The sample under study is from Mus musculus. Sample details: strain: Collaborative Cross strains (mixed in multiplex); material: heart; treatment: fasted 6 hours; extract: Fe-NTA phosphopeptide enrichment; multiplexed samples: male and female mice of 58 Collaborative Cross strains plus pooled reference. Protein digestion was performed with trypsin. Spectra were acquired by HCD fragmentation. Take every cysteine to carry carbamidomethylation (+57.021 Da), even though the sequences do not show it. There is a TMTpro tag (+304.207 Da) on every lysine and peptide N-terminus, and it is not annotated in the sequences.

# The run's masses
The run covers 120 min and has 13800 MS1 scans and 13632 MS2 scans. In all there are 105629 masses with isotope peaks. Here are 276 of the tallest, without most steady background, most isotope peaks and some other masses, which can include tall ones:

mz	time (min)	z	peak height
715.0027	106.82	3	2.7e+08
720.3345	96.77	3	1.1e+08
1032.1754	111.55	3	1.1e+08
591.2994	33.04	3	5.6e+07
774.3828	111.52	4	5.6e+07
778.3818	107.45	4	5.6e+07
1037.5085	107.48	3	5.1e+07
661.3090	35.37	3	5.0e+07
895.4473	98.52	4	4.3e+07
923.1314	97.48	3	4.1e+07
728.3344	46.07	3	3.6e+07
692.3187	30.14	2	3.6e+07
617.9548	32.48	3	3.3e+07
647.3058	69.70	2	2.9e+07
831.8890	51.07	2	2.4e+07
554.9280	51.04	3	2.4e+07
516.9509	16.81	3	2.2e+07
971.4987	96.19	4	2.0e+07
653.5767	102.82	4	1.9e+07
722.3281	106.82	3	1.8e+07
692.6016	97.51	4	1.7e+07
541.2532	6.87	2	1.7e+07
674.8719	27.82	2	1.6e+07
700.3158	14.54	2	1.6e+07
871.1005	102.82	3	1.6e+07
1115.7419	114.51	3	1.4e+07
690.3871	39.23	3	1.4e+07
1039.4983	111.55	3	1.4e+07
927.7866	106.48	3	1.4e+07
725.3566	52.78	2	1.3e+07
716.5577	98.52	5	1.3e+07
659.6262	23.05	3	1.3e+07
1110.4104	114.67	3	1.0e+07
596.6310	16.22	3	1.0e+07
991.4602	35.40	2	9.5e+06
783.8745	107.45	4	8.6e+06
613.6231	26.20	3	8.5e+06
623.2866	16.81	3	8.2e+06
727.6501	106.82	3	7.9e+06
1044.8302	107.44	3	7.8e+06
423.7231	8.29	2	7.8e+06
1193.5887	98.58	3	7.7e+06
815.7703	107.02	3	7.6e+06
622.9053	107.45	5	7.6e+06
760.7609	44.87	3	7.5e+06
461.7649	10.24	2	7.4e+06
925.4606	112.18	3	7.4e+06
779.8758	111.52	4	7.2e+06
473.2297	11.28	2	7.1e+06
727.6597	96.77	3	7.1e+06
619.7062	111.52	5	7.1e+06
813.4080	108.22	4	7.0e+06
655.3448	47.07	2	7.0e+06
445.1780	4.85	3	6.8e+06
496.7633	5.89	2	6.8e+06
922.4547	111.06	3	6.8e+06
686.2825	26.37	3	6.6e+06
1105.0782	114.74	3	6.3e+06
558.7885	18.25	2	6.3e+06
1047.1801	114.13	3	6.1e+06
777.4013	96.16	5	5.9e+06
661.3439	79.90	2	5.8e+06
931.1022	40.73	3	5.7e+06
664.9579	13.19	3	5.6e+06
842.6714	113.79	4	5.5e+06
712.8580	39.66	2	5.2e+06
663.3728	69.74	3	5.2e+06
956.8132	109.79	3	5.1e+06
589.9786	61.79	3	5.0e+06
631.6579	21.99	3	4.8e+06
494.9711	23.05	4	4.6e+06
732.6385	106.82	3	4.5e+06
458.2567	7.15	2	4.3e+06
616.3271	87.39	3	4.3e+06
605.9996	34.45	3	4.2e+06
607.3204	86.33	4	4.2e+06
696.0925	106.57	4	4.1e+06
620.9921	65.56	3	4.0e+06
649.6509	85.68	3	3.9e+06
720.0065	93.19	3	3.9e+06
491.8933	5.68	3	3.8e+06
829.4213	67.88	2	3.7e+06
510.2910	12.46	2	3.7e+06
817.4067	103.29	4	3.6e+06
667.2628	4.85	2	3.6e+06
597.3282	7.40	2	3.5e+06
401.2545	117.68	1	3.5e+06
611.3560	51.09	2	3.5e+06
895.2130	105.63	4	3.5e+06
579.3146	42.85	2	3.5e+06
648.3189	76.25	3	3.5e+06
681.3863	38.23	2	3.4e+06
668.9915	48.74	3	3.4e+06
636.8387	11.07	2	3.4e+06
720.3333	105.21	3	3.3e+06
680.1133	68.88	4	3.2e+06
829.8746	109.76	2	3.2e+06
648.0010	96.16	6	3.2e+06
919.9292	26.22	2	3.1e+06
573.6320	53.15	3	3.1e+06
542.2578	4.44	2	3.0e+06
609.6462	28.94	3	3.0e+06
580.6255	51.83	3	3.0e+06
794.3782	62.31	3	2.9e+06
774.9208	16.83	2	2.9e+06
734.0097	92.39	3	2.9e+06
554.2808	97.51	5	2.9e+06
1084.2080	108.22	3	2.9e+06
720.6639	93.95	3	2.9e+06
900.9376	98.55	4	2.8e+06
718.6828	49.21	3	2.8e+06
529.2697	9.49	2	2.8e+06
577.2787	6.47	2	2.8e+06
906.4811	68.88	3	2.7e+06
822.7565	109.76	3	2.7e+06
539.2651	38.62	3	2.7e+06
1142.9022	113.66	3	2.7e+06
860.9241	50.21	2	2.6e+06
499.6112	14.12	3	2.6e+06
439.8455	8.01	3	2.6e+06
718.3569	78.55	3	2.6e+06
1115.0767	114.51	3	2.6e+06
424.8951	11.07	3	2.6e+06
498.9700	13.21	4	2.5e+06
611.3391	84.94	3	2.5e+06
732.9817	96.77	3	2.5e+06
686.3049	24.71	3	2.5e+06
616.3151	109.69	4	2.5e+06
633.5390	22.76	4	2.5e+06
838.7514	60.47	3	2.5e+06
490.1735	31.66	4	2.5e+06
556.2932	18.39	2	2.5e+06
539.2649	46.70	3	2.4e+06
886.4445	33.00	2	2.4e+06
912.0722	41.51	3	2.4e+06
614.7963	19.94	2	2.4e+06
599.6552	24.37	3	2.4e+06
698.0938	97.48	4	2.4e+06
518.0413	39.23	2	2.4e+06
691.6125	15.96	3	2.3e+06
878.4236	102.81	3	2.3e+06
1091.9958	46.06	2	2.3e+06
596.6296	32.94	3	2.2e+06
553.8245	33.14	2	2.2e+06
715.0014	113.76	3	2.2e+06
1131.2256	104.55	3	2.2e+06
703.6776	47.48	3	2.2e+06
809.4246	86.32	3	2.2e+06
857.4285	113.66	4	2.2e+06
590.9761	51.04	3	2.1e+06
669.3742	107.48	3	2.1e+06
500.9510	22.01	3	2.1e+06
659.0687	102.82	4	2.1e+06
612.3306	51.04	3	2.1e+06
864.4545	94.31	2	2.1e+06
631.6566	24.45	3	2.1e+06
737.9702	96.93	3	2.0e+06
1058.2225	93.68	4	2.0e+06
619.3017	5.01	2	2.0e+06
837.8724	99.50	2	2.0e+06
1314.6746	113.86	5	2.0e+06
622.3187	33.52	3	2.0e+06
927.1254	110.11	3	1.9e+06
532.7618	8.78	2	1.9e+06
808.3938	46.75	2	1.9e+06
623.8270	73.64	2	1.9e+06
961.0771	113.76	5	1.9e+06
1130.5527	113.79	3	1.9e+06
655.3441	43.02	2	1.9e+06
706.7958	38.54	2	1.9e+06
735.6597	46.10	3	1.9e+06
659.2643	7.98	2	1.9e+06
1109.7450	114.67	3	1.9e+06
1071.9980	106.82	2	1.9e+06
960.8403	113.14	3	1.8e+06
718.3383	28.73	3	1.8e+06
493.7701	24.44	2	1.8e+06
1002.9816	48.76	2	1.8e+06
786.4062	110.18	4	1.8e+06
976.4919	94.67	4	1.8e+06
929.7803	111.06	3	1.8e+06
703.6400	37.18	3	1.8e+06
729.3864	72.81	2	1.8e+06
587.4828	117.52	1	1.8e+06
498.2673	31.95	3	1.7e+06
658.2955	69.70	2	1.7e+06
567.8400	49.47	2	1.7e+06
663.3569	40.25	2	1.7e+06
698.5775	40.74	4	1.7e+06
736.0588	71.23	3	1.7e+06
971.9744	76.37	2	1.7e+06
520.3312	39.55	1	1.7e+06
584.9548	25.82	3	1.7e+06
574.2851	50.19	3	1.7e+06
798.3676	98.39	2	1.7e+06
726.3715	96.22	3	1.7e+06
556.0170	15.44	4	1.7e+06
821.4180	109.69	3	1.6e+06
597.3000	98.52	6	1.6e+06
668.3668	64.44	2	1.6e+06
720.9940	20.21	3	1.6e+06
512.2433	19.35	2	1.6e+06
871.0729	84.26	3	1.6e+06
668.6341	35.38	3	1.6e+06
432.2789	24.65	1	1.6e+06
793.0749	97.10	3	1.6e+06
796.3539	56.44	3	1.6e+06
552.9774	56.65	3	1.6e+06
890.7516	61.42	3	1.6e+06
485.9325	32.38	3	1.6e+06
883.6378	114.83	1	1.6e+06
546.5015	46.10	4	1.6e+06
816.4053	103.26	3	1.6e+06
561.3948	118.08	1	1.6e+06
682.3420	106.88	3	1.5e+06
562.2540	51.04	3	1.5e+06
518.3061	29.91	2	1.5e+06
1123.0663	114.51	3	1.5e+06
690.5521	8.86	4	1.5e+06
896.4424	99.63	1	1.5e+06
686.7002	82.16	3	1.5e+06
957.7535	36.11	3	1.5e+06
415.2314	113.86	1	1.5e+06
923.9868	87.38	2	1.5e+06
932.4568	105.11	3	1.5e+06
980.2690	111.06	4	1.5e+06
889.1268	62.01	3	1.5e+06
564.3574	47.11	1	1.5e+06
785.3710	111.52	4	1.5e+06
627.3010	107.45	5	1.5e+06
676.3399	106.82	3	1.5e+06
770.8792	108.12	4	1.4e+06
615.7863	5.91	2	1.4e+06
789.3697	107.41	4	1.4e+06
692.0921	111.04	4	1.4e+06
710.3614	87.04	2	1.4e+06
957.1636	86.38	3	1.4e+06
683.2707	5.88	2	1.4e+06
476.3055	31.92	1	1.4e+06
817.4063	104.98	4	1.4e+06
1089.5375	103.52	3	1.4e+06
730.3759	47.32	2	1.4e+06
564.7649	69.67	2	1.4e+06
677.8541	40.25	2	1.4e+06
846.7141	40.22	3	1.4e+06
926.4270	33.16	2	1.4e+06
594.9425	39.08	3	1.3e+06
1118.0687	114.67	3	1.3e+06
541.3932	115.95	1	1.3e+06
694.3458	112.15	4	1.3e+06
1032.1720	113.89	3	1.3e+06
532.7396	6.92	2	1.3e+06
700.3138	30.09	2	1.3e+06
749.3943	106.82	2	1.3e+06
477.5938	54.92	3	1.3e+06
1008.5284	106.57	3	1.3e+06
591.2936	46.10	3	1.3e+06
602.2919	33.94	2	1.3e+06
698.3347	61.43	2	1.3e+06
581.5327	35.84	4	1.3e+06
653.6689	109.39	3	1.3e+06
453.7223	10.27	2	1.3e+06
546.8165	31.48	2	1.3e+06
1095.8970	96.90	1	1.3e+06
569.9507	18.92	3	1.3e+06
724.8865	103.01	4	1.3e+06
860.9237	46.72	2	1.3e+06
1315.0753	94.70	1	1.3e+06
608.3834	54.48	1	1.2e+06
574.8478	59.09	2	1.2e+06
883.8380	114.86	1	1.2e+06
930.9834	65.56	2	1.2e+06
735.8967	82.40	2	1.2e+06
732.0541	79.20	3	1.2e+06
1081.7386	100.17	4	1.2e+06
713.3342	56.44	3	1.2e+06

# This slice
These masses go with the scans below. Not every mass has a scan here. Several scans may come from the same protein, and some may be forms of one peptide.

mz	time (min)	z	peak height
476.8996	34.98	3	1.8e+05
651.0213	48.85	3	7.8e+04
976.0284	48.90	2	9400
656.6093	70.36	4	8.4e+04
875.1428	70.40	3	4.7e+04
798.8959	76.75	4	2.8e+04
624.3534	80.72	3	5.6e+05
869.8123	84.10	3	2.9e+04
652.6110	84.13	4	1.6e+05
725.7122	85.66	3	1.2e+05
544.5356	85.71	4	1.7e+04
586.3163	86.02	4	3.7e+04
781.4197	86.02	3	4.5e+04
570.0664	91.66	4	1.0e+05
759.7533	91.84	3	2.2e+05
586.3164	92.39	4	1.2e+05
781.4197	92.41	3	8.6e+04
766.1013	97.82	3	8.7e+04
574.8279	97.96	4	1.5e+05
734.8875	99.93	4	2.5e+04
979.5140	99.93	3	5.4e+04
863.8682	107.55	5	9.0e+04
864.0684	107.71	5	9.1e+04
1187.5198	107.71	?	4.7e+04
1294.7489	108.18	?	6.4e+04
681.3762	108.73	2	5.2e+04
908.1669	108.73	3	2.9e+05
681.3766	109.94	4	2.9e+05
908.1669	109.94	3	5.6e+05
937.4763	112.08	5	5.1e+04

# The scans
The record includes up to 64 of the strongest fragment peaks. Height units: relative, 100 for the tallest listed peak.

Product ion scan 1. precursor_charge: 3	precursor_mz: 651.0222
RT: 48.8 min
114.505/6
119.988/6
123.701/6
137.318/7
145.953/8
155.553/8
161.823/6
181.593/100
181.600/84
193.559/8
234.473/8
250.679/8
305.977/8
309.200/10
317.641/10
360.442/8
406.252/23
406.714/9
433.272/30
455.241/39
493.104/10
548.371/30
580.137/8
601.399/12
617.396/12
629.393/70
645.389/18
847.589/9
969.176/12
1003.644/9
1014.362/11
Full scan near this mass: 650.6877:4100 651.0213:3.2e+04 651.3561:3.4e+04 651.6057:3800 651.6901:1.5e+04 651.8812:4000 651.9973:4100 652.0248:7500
Peak assignments: 548.37 is y2 +PK; 406.71 is y4++ +PS[Phospho]; 455.24 is y5++ +P; 433.27 is b2 +GA; 629.39 is b4 +PV; 617.40 is y3-H3PO4; 309.20 is y3-H3PO4++; 406.25 is y5-H3PO4++; 601.40 is a4
Top candidate: GAPVPSTGAPPS[Phospho]PK
Estimated probability: 90%

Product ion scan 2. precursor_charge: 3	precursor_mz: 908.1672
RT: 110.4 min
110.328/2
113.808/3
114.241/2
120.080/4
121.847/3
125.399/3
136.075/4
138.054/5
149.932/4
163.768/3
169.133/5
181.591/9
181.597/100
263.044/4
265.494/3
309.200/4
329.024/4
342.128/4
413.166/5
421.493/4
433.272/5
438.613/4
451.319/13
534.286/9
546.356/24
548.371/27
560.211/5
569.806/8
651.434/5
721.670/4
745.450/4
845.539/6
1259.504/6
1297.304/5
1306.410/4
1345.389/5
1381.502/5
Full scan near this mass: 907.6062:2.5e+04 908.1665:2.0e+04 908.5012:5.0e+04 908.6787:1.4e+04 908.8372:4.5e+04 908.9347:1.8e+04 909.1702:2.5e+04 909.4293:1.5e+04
Peak assignments: 451.32 is y1 +K; 548.37 is y2 +P; 845.54 is y5 +PLS; 433.27 is b1 +Q; 546.36 is b2 +I; 309.20 is y3-H2O++; 342.13 is int PED; 413.17 is int PEDA
Top candidate: QIPT[Phospho]PEDAVTILAGSPLSPK
Estimated probability: 85%

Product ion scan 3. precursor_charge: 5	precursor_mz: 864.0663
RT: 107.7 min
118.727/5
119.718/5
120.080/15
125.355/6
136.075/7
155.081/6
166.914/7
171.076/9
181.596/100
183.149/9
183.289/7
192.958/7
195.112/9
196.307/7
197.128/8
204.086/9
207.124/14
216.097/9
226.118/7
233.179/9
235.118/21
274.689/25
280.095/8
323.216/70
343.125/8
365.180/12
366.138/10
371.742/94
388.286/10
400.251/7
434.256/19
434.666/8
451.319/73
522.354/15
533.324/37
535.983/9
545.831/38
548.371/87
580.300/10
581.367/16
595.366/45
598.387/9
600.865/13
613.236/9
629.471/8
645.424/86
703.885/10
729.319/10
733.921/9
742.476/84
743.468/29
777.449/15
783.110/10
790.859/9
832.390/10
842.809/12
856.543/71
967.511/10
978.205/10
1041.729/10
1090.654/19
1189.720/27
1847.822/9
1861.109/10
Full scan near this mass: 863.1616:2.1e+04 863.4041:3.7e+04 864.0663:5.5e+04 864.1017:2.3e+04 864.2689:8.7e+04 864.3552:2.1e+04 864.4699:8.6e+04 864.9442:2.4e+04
Peak assignments: 451.32 is y1 +K; 548.37 is y2 +P; 274.69 is y2++; 645.42 is y3 +P; 323.22 is y3++; 742.48 is y4 +P; 371.74 is y4++; 434.26 is b1 +E; 533.32 is b2 +V; 856.54 is b5 +PLL; 1090.65 is b7 +PH; 545.83 is b7++; 1189.72 is b8 +V; 595.37 is b8++; 777.45 is b12-H3PO4++; 195.11 is int PP; 197.13 is int VP; 207.12 is int PH-CO; 216.10 is int SGA; 235.12 is int PH
Top candidate: EVPLLPHVPPTS[Phospho]PPKSPVSDTLSGALTS[Phospho]PPPK selected as M+1
Estimated probability: 30%
Next best: EVPLLPHVPPTS[Phospho]PPKS[Phospho]PVSDTLSGALTSPPPK selected as M+1, probability 25%; EVPLLPHVPPTS[Phospho]PPKSPVSDTLS[Phospho]GALTSPPPK selected as M+1, probability 5%; EVPLLPHVPPTS[Phospho]PPKSPVS[Phospho]DTLSGALTSPPPK selected as M+1, probability 5%
The doubt is over which residue is modified.

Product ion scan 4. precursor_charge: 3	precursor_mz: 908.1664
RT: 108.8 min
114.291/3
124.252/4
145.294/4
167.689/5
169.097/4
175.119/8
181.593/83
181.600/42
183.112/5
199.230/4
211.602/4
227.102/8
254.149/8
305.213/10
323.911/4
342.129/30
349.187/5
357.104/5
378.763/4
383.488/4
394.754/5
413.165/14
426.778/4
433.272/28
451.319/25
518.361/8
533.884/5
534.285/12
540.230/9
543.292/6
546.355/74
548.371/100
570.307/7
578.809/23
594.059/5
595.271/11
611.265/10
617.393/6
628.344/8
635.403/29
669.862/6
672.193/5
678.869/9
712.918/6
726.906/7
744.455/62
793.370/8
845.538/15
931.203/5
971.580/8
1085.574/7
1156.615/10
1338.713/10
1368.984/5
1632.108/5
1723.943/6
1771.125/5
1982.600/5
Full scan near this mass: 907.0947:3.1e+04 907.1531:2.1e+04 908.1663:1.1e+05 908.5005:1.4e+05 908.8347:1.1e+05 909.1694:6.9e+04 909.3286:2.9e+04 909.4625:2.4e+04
The same precursor as scan 2, but 2 min earlier. A modification may sit on another residue here, which would move the fragments between the two sites. The peaks in common include scan 2's b1, b2, y1, y2 and y5.
Peak assignments: 451.32 is y1 +K; 548.37 is y2 +P; 635.40 is y3 +S; 845.54 is y5 +PL; 433.27 is b1 +Q; 546.36 is b2 +I; 744.46 is b4 +PT; 1085.57 is b7 +PED; 1156.62 is b8 +A; 617.39 is y3-H2O; 971.58 is y7-H3PO4; 1338.71 is b10-H2O; 518.36 is a2; 227.10 is int PE; 342.13 is int PED; 413.17 is int PEDA; 540.23 is int PTPED; 611.27 is int PTPEDA; 305.21 is whole tag
Top candidate: QIPTPEDAVTILAGS[Phospho]PLSPK
Estimated probability: 98%

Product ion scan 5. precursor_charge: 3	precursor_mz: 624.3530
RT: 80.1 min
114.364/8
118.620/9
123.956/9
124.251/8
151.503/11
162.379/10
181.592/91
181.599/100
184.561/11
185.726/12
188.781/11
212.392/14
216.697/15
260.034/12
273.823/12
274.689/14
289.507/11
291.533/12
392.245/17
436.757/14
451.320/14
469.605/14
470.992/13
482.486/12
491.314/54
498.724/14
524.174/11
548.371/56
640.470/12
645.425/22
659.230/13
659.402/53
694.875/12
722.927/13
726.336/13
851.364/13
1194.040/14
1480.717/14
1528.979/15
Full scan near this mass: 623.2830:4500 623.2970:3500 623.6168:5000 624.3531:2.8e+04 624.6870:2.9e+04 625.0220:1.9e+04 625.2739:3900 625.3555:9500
Peak assignments: 451.32 is y1 +K; 548.37 is y2 +P; 274.69 is y2++; 645.43 is y3 +P; 392.25 is b1 +S; 491.31 is b2 +V; 659.40 is b4 +PA
Top candidate: SVPAVTSLS[Phospho]PPK
Estimated probability: 80%
Next best: SVPAVTS[Phospho]LSPPK, probability 10%; SVPAVT[Phospho]SLSPPK, probability 5%
The doubt is over which residue is modified.

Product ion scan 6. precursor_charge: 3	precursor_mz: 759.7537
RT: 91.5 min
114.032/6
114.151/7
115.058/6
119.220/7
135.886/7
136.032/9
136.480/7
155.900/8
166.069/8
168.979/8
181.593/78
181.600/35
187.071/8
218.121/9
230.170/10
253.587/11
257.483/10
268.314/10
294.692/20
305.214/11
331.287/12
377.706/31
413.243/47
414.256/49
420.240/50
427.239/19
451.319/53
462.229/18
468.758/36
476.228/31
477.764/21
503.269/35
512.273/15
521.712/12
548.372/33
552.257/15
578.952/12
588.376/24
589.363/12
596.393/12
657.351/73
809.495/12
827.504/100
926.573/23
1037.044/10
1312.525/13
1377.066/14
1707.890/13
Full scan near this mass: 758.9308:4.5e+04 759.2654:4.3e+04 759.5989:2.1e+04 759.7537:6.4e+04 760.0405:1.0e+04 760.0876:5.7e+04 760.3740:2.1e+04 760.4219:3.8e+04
Peak assignments: 451.32 is y1 +K; 588.38 is y2 +H; 294.69 is y2++; 827.50 is y5 +PAA; 414.26 is y5++; 926.57 is y6 +V; 420.24 is b1 +D; 657.35 is b4-H3PO4; 305.21 is whole tag
Top candidate: DPAS[Phospho]PVTSLVVPAAHK
Estimated probability: 90%

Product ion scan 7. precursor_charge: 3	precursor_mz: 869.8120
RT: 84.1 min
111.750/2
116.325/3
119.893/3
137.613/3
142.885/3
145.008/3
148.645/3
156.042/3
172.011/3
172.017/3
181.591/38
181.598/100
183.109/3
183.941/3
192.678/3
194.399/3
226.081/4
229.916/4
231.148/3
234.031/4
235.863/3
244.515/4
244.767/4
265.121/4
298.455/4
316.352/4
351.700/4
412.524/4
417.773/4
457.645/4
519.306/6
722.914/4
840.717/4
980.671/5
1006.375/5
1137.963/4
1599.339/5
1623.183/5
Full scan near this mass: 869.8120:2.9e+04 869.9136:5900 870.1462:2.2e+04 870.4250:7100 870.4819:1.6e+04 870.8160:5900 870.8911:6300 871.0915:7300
Peak assignments: 980.67 is y3 +PKK; 519.31 is b2 +VD
Top candidate: VDPIMSDVTPTS[Phospho]PKK
Estimated probability: 40%
Next best: VDPIMSDVT[Phospho]PTSPKK, probability 10%; VDPIMS[Phospho]DVTPTSPKK, probability 10%
The doubt is over which residue is modified.

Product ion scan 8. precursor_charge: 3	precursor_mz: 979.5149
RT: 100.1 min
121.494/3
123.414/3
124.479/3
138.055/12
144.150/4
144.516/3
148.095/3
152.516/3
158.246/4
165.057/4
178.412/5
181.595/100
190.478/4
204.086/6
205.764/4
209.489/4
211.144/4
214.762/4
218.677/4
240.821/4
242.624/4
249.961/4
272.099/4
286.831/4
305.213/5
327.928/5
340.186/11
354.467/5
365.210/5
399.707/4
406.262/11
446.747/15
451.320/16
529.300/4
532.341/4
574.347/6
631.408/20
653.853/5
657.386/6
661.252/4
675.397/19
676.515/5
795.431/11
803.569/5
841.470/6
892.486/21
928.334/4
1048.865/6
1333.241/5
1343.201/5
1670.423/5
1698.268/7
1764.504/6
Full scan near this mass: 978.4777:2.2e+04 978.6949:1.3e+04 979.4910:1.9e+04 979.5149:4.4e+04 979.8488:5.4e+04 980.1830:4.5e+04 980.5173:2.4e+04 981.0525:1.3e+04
Peak assignments: 451.32 is y1 +K; 795.43 is y4 +PCS; 892.49 is y5 +P; 446.75 is y5++; 406.26 is b1 +T; 574.35 is b3 +PA; 675.40 is b4 +T; 657.39 is b4-H2O; 841.47 is b6-H3PO4; 340.19 is int PLE; 305.21 is whole tag
Top candidate: TPATPS[Phospho]PEGVTAVPLEIPPCSK
Estimated probability: 85%
Next best: TPATPSPEGVT[Phospho]AVPLEIPPCSK, probability 5%
The doubt is over which residue is modified.

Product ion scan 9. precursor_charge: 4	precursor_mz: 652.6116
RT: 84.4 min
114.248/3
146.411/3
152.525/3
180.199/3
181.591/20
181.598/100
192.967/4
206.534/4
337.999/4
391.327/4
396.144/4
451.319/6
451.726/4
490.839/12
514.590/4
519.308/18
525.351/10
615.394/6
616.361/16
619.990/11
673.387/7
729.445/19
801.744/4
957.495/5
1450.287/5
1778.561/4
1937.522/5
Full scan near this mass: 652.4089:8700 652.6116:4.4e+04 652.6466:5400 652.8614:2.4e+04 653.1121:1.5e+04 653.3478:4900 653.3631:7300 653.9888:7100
Peak assignments: 451.32 is y1 +K; 490.84 is y3++ +PK; 673.39 is y6++ +PTS[Phospho]; 519.31 is b2 +VD; 616.36 is b3 +P; 729.45 is b4 +I; 525.35 is y4-H3PO4++
Top candidate: VDPIMSDVTPTS[Phospho]PKK
Estimated probability: 98%

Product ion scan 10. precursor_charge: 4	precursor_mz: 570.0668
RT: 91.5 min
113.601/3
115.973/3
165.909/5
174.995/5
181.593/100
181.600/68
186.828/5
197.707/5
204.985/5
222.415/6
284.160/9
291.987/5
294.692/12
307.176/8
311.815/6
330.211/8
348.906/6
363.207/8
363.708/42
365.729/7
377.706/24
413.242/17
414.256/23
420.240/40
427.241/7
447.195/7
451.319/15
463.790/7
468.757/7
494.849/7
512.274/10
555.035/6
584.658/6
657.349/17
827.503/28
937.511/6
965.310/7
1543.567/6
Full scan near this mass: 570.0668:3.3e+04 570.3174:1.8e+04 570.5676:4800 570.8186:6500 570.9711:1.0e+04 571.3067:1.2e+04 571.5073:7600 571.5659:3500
The same neutral mass as scan 6, at another charge and at about the same time. The peaks in common include scan 6's b1, y1, y2++, y5 and y5++.
Peak assignments: 451.32 is y1 +K; 294.69 is y2++ +H; 330.21 is y3++ +A; 365.73 is y4++ +A; 827.50 is y5 +P; 414.26 is y5++; 463.79 is y6++ +V; 420.24 is b1 +D; 657.35 is b4-H3PO4
Top candidate: DPAS[Phospho]PVTSLVVPAAHK
Estimated probability: 98%

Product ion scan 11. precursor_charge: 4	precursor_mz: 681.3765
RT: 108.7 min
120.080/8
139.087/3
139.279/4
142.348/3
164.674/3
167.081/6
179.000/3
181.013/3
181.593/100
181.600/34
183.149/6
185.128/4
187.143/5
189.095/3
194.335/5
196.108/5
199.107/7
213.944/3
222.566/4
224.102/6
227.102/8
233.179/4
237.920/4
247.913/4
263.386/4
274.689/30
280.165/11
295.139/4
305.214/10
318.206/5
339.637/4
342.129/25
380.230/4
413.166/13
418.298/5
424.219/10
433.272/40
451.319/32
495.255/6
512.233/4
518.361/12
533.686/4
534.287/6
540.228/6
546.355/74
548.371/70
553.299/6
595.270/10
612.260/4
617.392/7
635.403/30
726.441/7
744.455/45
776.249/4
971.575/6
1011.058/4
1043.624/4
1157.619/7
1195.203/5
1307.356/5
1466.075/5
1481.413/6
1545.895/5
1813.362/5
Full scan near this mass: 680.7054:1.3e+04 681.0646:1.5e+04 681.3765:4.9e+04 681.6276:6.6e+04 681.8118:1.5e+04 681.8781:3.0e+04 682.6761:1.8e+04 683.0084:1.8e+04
Same neutral mass as scan 4, at another charge and at about the same time. The peaks in common include scan 4's b1, b2, b4, y1, y2 and y3.
Peak assignments: 451.32 is y1 +K; 548.37 is y2 +P; 274.69 is y2++; 635.40 is y3 +S; 318.21 is y3++; 433.27 is b1 +Q; 546.36 is b2 +I; 744.46 is b4 +PT; 617.39 is y3-H2O; 971.58 is y7-H3PO4; 726.44 is b4-H2O; 518.36 is a2; 185.13 is int LA; 199.11 is int PT; 227.10 is int PE; 342.13 is int PED; 413.17 is int PEDA; 512.23 is int PEDAV; 540.23 is int PTPED; 305.21 is whole tag
Top candidate: QIPTPEDAVTILAGS[Phospho]PLSPK
Estimated probability: 85%

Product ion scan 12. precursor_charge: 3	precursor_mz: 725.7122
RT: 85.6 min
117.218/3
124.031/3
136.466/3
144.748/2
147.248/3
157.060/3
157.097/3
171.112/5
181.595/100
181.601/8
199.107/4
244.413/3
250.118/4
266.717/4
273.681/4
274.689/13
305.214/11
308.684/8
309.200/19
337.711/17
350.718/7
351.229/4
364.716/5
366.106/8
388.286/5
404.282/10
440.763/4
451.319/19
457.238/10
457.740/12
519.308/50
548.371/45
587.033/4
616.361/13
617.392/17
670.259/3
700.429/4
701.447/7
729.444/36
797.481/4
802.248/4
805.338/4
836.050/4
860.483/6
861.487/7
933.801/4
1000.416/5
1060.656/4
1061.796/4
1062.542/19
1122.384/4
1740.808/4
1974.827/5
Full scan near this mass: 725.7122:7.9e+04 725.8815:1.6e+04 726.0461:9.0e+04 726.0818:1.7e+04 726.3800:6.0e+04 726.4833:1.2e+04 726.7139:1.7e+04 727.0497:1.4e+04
Compared with scan 9, this peptide measures about 432.30 Da lighter. Recurring here: scan 9's b2, b3, b4 and y1. Shifted by that mass, divided by the ion's charge: that scan's y3++ to 274.69 (y2++ here), y6++ to 457.24 (y5++ here).
Peak assignments: 451.32 is y1 +K; 548.37 is y2 +P; 274.69 is y2++; 457.24 is y5++ +PTS[Phospho]; 404.28 is b1 +V; 519.31 is b2 +D; 616.36 is b3 +P; 729.44 is b4 +I; 860.48 is b5 +M; 1062.54 is b7 +SD; 617.39 is y3-H3PO4; 309.20 is y3-H3PO4++; 701.45 is a4; 171.11 is int TP-CO; 199.11 is int TP; 366.11 is int PTS[Phospho]; 305.21 is whole tag
Top candidate: VDPIMSDVTPTS[Phospho]PK
Estimated probability: 99%

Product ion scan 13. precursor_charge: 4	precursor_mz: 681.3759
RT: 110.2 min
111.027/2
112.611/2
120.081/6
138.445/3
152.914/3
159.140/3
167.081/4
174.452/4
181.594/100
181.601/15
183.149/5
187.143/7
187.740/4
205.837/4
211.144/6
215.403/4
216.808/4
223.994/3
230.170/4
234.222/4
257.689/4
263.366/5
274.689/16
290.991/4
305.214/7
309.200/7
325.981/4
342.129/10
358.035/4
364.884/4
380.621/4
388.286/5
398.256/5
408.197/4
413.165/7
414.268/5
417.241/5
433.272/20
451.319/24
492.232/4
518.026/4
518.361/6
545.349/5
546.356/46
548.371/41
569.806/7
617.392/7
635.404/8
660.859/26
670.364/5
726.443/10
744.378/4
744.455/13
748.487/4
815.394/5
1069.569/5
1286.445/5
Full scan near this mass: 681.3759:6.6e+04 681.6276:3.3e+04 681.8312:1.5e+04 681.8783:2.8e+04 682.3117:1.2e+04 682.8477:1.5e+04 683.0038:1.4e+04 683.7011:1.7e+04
Same precursor as scan 11, but 2 min later. The peaks in common include scan 11's b1, b2, b4, y1, y2, y2++ and y3.
Peak assignments: 451.32 is y1 +K; 548.37 is y2 +P; 274.69 is y2++; 635.40 is y3 +S; 748.49 is y4 +L; 433.27 is b1 +Q; 546.36 is b2 +I; 744.46 is b4 +PT; 617.39 is y3-H2O; 309.20 is y3-H2O++; 414.27 is y5-H2O++; 726.44 is b4-H2O; 518.36 is a2; 342.13 is int PED; 413.17 is int PEDA; 305.21 is whole tag
Top candidate: QIPTPEDAVTILAGS[Phospho]PLSPK
Estimated probability: 60%
Next best: QIPTPEDAVTILAGSPLS[Phospho]PK, probability 25%
The doubt is over which residue is modified.

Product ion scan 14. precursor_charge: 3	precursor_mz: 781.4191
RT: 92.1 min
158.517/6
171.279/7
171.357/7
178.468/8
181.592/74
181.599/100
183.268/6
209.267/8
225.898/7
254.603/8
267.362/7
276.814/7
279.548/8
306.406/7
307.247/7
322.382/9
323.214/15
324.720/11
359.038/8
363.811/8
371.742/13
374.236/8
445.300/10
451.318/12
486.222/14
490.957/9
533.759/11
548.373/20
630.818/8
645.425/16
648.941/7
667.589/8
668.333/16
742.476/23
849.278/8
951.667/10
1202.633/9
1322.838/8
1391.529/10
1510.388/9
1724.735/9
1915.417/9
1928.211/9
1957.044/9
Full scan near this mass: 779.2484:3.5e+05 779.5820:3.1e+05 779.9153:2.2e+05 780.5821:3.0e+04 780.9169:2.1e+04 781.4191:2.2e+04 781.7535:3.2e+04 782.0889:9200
Peak assignments: 451.32 is y1 +K; 548.37 is y2 +P; 645.43 is y3 +P; 323.21 is y3++; 742.48 is y4 +P; 371.74 is y4++; 668.33 is b3 +S[Phospho]PV
Top candidate: S[Phospho]PVSDTLSGALTSPPPK
Estimated probability: 90%

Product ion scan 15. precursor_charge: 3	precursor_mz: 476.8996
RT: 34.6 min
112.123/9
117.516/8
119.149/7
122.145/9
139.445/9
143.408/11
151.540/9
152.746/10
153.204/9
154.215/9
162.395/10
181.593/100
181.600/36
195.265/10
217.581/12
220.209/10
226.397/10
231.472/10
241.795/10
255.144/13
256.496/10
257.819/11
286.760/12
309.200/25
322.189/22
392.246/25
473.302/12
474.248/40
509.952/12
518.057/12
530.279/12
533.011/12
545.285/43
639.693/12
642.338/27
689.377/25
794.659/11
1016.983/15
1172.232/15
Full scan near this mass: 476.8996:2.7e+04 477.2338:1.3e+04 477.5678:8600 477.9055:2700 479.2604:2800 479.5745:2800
Peak assignments: 474.25 is y4; 545.29 is y5 +A; 642.34 is y6 +P; 392.25 is b1 +S; 255.14 is y2-NH3; 473.30 is b2-H2O; 689.38 is b4-H3PO4
Top candidate: SVT[Phospho]DPAMAPR
Estimated probability: 80%
Next best: S[Phospho]VTDPAMAPR, probability 5%
The doubt is over which residue is modified.

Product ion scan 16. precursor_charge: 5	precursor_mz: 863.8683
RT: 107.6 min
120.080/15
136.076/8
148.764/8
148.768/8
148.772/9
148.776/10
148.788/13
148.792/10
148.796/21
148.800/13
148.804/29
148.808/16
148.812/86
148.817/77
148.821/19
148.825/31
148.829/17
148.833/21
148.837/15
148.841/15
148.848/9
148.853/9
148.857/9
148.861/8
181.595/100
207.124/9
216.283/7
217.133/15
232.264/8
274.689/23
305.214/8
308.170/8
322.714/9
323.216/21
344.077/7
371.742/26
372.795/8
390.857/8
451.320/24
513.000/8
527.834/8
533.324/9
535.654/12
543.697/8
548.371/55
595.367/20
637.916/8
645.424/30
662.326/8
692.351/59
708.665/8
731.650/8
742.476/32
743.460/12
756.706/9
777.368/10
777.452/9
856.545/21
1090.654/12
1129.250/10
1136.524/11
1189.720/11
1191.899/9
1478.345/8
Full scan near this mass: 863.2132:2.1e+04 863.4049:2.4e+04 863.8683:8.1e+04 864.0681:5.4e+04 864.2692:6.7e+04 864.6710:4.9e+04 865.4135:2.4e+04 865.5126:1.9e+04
Peak assignments: 451.32 is y1 +K; 548.37 is y2 +P; 274.69 is y2++; 645.42 is y3 +P; 323.22 is y3++; 742.48 is y4 +P; 371.74 is y4++; 533.32 is b2 +EV; 743.46 is b4 +PL; 856.55 is b5 +L; 1090.65 is b7 +PH; 1189.72 is b8 +V; 595.37 is b8++; 1129.25 is b26+++; 777.45 is b12-H3PO4++; 305.21 is whole tag
Top candidate: EVPLLPHVPPTS[Phospho]PPKS[Phospho]PVSDTLSGALTSPPPK
Estimated probability: 30%
Next best: EVPLLPHVPPTS[Phospho]PPKSPVSDTLSGALTS[Phospho]PPPK, probability 20%; EVPLLPHVPPTS[Phospho]PPKSPVS[Phospho]DTLSGALTSPPPK, probability 5%; EVPLLPHVPPTS[Phospho]PPKSPVSDTLS[Phospho]GALTSPPPK, probability 5%
The doubt is over which residue is modified.

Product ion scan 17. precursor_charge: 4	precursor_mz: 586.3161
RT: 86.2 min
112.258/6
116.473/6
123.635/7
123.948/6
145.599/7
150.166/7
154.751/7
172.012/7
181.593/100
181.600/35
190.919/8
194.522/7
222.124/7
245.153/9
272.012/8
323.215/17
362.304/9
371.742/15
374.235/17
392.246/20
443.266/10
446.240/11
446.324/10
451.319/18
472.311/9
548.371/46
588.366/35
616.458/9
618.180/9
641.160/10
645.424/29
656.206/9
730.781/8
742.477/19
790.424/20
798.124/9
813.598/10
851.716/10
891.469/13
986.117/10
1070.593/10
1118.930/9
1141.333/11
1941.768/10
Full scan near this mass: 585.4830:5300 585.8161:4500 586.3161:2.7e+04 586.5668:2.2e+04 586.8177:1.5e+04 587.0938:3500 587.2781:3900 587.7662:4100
The same neutral mass as scan 14, in a different charge state, but 6 min earlier. A modification may sit on another residue here, which would move the fragments between the two sites. Recurring here: scan 14's y1, y2, y3, y3++, y4 and y4++.
Peak assignments: 451.32 is y1 +K; 548.37 is y2 +P; 645.42 is y3 +P; 323.22 is y3++; 742.48 is y4 +P; 371.74 is y4++; 392.25 is b1 +S; 588.37 is b3 +PV; 790.42 is b5 +SD; 891.47 is b6 +T; 446.24 is y5-H2O++
Top candidate: SPVSDTLSGALTS[Phospho]PPPK
Estimated probability: 65%
Next best: SPVSDTLS[Phospho]GALTSPPPK, probability 20%; SPVSDTLSGALT[Phospho]SPPPK, probability 10%
The doubt is over which residue is modified.

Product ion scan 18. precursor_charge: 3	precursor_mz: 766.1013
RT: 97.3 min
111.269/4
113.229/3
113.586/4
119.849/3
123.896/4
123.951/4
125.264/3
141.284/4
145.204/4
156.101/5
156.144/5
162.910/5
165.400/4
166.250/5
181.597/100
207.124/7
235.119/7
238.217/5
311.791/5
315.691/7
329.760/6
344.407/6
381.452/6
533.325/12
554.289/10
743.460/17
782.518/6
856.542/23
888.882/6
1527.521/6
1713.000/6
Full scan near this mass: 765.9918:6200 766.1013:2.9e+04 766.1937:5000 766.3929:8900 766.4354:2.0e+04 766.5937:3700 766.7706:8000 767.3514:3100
Peak assignments: 554.29 is y7++; 533.33 is b2 +EV; 743.46 is b4 +PL; 856.54 is b5 +L
Top candidate: EVPLLPHVPPTS[Phospho]PPK
Estimated probability: 80%
Next best: EVPLLPHVPPT[Phospho]SPPK, probability 10%
The doubt is over which residue is modified.

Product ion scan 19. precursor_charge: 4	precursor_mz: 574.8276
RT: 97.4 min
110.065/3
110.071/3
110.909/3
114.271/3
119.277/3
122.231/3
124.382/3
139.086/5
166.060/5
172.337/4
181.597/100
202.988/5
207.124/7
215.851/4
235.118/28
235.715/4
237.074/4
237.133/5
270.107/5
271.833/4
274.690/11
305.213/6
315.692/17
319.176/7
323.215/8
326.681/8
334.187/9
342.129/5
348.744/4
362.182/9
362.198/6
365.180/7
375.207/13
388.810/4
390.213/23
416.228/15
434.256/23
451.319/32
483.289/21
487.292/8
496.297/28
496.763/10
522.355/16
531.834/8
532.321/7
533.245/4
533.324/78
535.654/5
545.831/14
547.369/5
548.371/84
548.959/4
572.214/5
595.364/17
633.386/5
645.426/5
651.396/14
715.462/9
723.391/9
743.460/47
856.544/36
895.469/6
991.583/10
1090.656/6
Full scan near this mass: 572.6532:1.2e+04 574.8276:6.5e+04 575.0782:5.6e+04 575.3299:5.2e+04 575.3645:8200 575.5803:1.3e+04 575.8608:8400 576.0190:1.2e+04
Peak assignments: 451.32 is y1 +K; 548.37 is y2 +P; 274.69 is y2++; 645.43 is y3 +P; 323.22 is y3++; 434.26 is b1 +E; 533.32 is b2 +V; 743.46 is b4 +PL; 856.54 is b5 +L; 1090.66 is b7 +PH; 545.83 is b7++; 595.36 is b8++ +V; 496.76 is y6-H2O++; 715.46 is a4; 207.12 is int PH-CO; 235.12 is int PH; 237.13 is int HV; 334.19 is int PHV; 110.07 is immonium H; 305.21 is whole tag
Top candidate: EVPLLPHVPPTS[Phospho]PPK
Estimated probability: 85%
Next best: EVPLLPHVPPT[Phospho]SPPK, probability 10%
The doubt is over which residue is modified.

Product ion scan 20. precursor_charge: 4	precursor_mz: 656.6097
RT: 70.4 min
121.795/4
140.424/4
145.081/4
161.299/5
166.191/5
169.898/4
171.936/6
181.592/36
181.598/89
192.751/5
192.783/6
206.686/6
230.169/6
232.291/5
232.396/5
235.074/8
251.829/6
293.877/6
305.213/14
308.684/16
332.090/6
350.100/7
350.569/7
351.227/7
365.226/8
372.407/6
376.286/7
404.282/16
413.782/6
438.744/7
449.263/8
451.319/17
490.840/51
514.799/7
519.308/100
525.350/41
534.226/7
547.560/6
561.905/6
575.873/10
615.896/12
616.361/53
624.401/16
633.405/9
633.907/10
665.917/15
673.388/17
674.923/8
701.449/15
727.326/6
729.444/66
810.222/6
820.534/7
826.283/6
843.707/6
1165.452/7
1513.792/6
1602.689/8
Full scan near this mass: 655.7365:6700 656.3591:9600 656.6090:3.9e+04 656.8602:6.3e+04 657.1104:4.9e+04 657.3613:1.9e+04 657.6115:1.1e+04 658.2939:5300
Compared with scan 9, this peptide measures about 15.99 Da heavier. Recurring here: scan 9's b2, b3, b4, y1, y3++ and y6++.
Peak assignments: 451.32 is y1 +K; 490.84 is y3++ +PK; 673.39 is y6++ +PTS[Phospho]; 449.26 is y6+++; 404.28 is b1 +V; 519.31 is b2 +D; 616.36 is b3 +P; 729.44 is b4 +I; 525.35 is y4-H3PO4++; 575.87 is y5-H3PO4++; 624.40 is y6-H3PO4++; 674.92 is y7-H3PO4++; 376.29 is a1; 701.45 is a4; 235.07 is int M[Oxidation]S; 332.09 is int M[Oxidation]SD-H2O; 350.10 is int M[Oxidation]SD; 305.21 is whole tag
Top candidate: VDPIM[Oxidation]SDVTPTS[Phospho]PKK
Estimated probability: 98%

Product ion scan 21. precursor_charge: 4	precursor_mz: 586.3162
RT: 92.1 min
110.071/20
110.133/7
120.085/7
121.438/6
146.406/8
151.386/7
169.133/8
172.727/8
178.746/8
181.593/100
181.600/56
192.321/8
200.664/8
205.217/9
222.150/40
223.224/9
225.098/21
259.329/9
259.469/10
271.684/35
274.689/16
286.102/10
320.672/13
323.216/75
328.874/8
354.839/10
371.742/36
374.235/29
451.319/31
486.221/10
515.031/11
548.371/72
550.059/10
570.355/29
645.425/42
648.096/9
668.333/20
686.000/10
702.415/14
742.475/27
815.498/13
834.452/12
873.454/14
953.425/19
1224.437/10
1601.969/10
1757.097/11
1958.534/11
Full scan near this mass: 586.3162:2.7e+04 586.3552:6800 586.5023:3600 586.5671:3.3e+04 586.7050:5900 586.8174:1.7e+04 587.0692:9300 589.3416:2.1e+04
Same neutral mass as scan 14, at another charge and at about the same time. The peaks in common include that scan's b3, y1, y2, y3, y3++, y4 and y4++.
Peak assignments: 451.32 is y1 +K; 548.37 is y2 +P; 274.69 is y2++; 645.43 is y3 +P; 323.22 is y3++; 742.48 is y4 +P; 371.74 is y4++; 668.33 is b3 +S[Phospho]PV; 570.36 is b3-H3PO4; 873.45 is b6-H3PO4; 953.43 is b6-H2O
Top candidate: S[Phospho]PVSDTLSGALTSPPPK
Estimated probability: 90%

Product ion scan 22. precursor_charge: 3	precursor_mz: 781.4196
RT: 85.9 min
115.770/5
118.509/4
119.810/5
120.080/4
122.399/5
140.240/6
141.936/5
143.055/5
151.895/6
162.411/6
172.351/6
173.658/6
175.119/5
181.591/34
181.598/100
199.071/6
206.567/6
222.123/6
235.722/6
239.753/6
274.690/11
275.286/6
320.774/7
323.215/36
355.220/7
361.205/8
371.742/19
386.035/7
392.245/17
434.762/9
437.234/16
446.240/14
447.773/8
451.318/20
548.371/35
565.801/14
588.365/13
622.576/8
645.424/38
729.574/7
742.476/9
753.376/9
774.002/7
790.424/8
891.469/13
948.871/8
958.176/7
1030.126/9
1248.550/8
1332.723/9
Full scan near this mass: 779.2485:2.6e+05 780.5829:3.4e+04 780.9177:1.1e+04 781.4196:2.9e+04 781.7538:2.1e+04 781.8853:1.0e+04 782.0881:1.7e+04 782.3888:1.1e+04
Peak assignments: 451.32 is y1 +K; 548.37 is y2 +P; 274.69 is y2++; 645.42 is y3 +P; 323.22 is y3++; 742.48 is y4 +P; 371.74 is y4++; 392.25 is b1 +S; 588.37 is b3 +PV; 790.42 is b5 +SD; 891.47 is b6 +T; 1332.72 is b11; 446.24 is y5-H2O++
Top candidate: SPVSDTLSGALTS[Phospho]PPPK
Estimated probability: 45%
Next best: SPVSDTLS[Phospho]GALTSPPPK, probability 45%; SPVSDTLSGALT[Phospho]SPPPK, probability 5%
The doubt is over which residue is modified.

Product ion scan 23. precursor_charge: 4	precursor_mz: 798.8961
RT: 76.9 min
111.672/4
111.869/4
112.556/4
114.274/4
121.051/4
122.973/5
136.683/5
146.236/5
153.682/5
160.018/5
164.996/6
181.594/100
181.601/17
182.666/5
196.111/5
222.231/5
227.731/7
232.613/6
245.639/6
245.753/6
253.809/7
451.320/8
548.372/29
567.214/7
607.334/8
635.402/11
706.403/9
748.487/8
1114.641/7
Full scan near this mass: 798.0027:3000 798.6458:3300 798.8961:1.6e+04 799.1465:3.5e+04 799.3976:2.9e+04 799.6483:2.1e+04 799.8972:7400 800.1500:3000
Peak assignments: 451.32 is y1 +K; 548.37 is y2 +P; 635.40 is y3 +S; 748.49 is y4 +L; 607.33 is b4; 706.40 is b5 +V
Top candidate: GSSAVTNELCS[Phospho]PPGSSNVAGTSLSPK
Estimated probability: 25%
Next best: GSSAVT[Phospho]NELCSPPGSSNVAGTSLSPK, probability 10%; GSSAVTNELCSPPGSSNVAGTS[Phospho]LSPK, probability 5%; GSSAVTNELCSPPGSS[Phospho]NVAGTSLSPK, probability 5%
The doubt is over which residue is modified.

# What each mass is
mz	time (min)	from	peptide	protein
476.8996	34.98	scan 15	SVT[Phospho]DPAMAPR (site uncertain)	Naca
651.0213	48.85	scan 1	GAPVPSTGAPPS[Phospho]PK	Naca
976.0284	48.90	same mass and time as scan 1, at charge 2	GAPVPSTGAPPS[Phospho]PK	Naca
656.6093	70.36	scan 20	VDPIM[Oxidation]SDVTPTS[Phospho]PKK	Naca
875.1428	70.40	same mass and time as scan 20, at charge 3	VDPIM[Oxidation]SDVTPTS[Phospho]PKK	Naca
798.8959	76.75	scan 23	GSSAVTNELCS[Phospho]PPGSSNVAGTSLSPK (only a guess)	Naca, if the peptide is right
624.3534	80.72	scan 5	SVPAVTSLS[Phospho]PPK (site uncertain)	Naca
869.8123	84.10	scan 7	VDPIMSDVTPTS[Phospho]PKK (only a guess)	Naca, if the peptide is right
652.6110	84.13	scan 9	VDPIMSDVTPTS[Phospho]PKK	Naca
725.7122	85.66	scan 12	VDPIMSDVTPTS[Phospho]PK	Naca
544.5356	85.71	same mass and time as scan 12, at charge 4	VDPIMSDVTPTS[Phospho]PK	Naca
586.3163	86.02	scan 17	SPVSDTLSGALTS[Phospho]PPPK (site uncertain)	Naca
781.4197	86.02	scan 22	SPVSDTLSGALTS[Phospho]PPPK (site uncertain)	Naca
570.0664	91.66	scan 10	DPAS[Phospho]PVTSLVVPAAHK	Naca
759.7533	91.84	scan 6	DPAS[Phospho]PVTSLVVPAAHK	Naca
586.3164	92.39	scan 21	S[Phospho]PVSDTLSGALTSPPPK	Naca
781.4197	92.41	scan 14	S[Phospho]PVSDTLSGALTSPPPK	Naca
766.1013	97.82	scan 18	EVPLLPHVPPTS[Phospho]PPK (site uncertain)	Naca
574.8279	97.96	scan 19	EVPLLPHVPPTS[Phospho]PPK (site uncertain)	Naca
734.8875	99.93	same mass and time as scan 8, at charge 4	TPATPS[Phospho]PEGVTAVPLEIPPCSK (site uncertain)	Naca
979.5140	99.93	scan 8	TPATPS[Phospho]PEGVTAVPLEIPPCSK (site uncertain)	Naca
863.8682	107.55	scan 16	EVPLLPHVPPTS[Phospho]PPKS[Phospho]PVSDTLSGALTSPPPK (only a guess)	Naca, if the peptide is right
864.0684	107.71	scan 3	EVPLLPHVPPTS[Phospho]PPKSPVSDTLSGALTS[Phospho]PPPK selected as M+1 (only a guess)	Naca, if the peptide is right
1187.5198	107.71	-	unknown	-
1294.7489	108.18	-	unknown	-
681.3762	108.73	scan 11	QIPTPEDAVTILAGS[Phospho]PLSPK	Naca
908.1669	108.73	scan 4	QIPTPEDAVTILAGS[Phospho]PLSPK	Naca
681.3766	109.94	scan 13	QIPTPEDAVTILAGS[Phospho]PLSPK (site uncertain)	Naca
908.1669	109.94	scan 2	QIPT[Phospho]PEDAVTILAGSPLSPK	Naca
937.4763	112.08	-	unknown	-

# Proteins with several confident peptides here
- Scans 1, 2, 4, 5, 6, 8, 9, 10, 11, 12, 13, 14, 15, 17, 18, 19, 20, 21 and 22: 10 peptides of Nascent polypeptide-associated complex subunit alpha, muscle-specific form (Naca, P70670). These scans cover residues 439-454, 588-597, 754-767, 811-825, 843-854, 936-967, 992-1013 and 1160-1179 of its 2187 residues. Scans 3, 7, 16 and 23 may belong here too.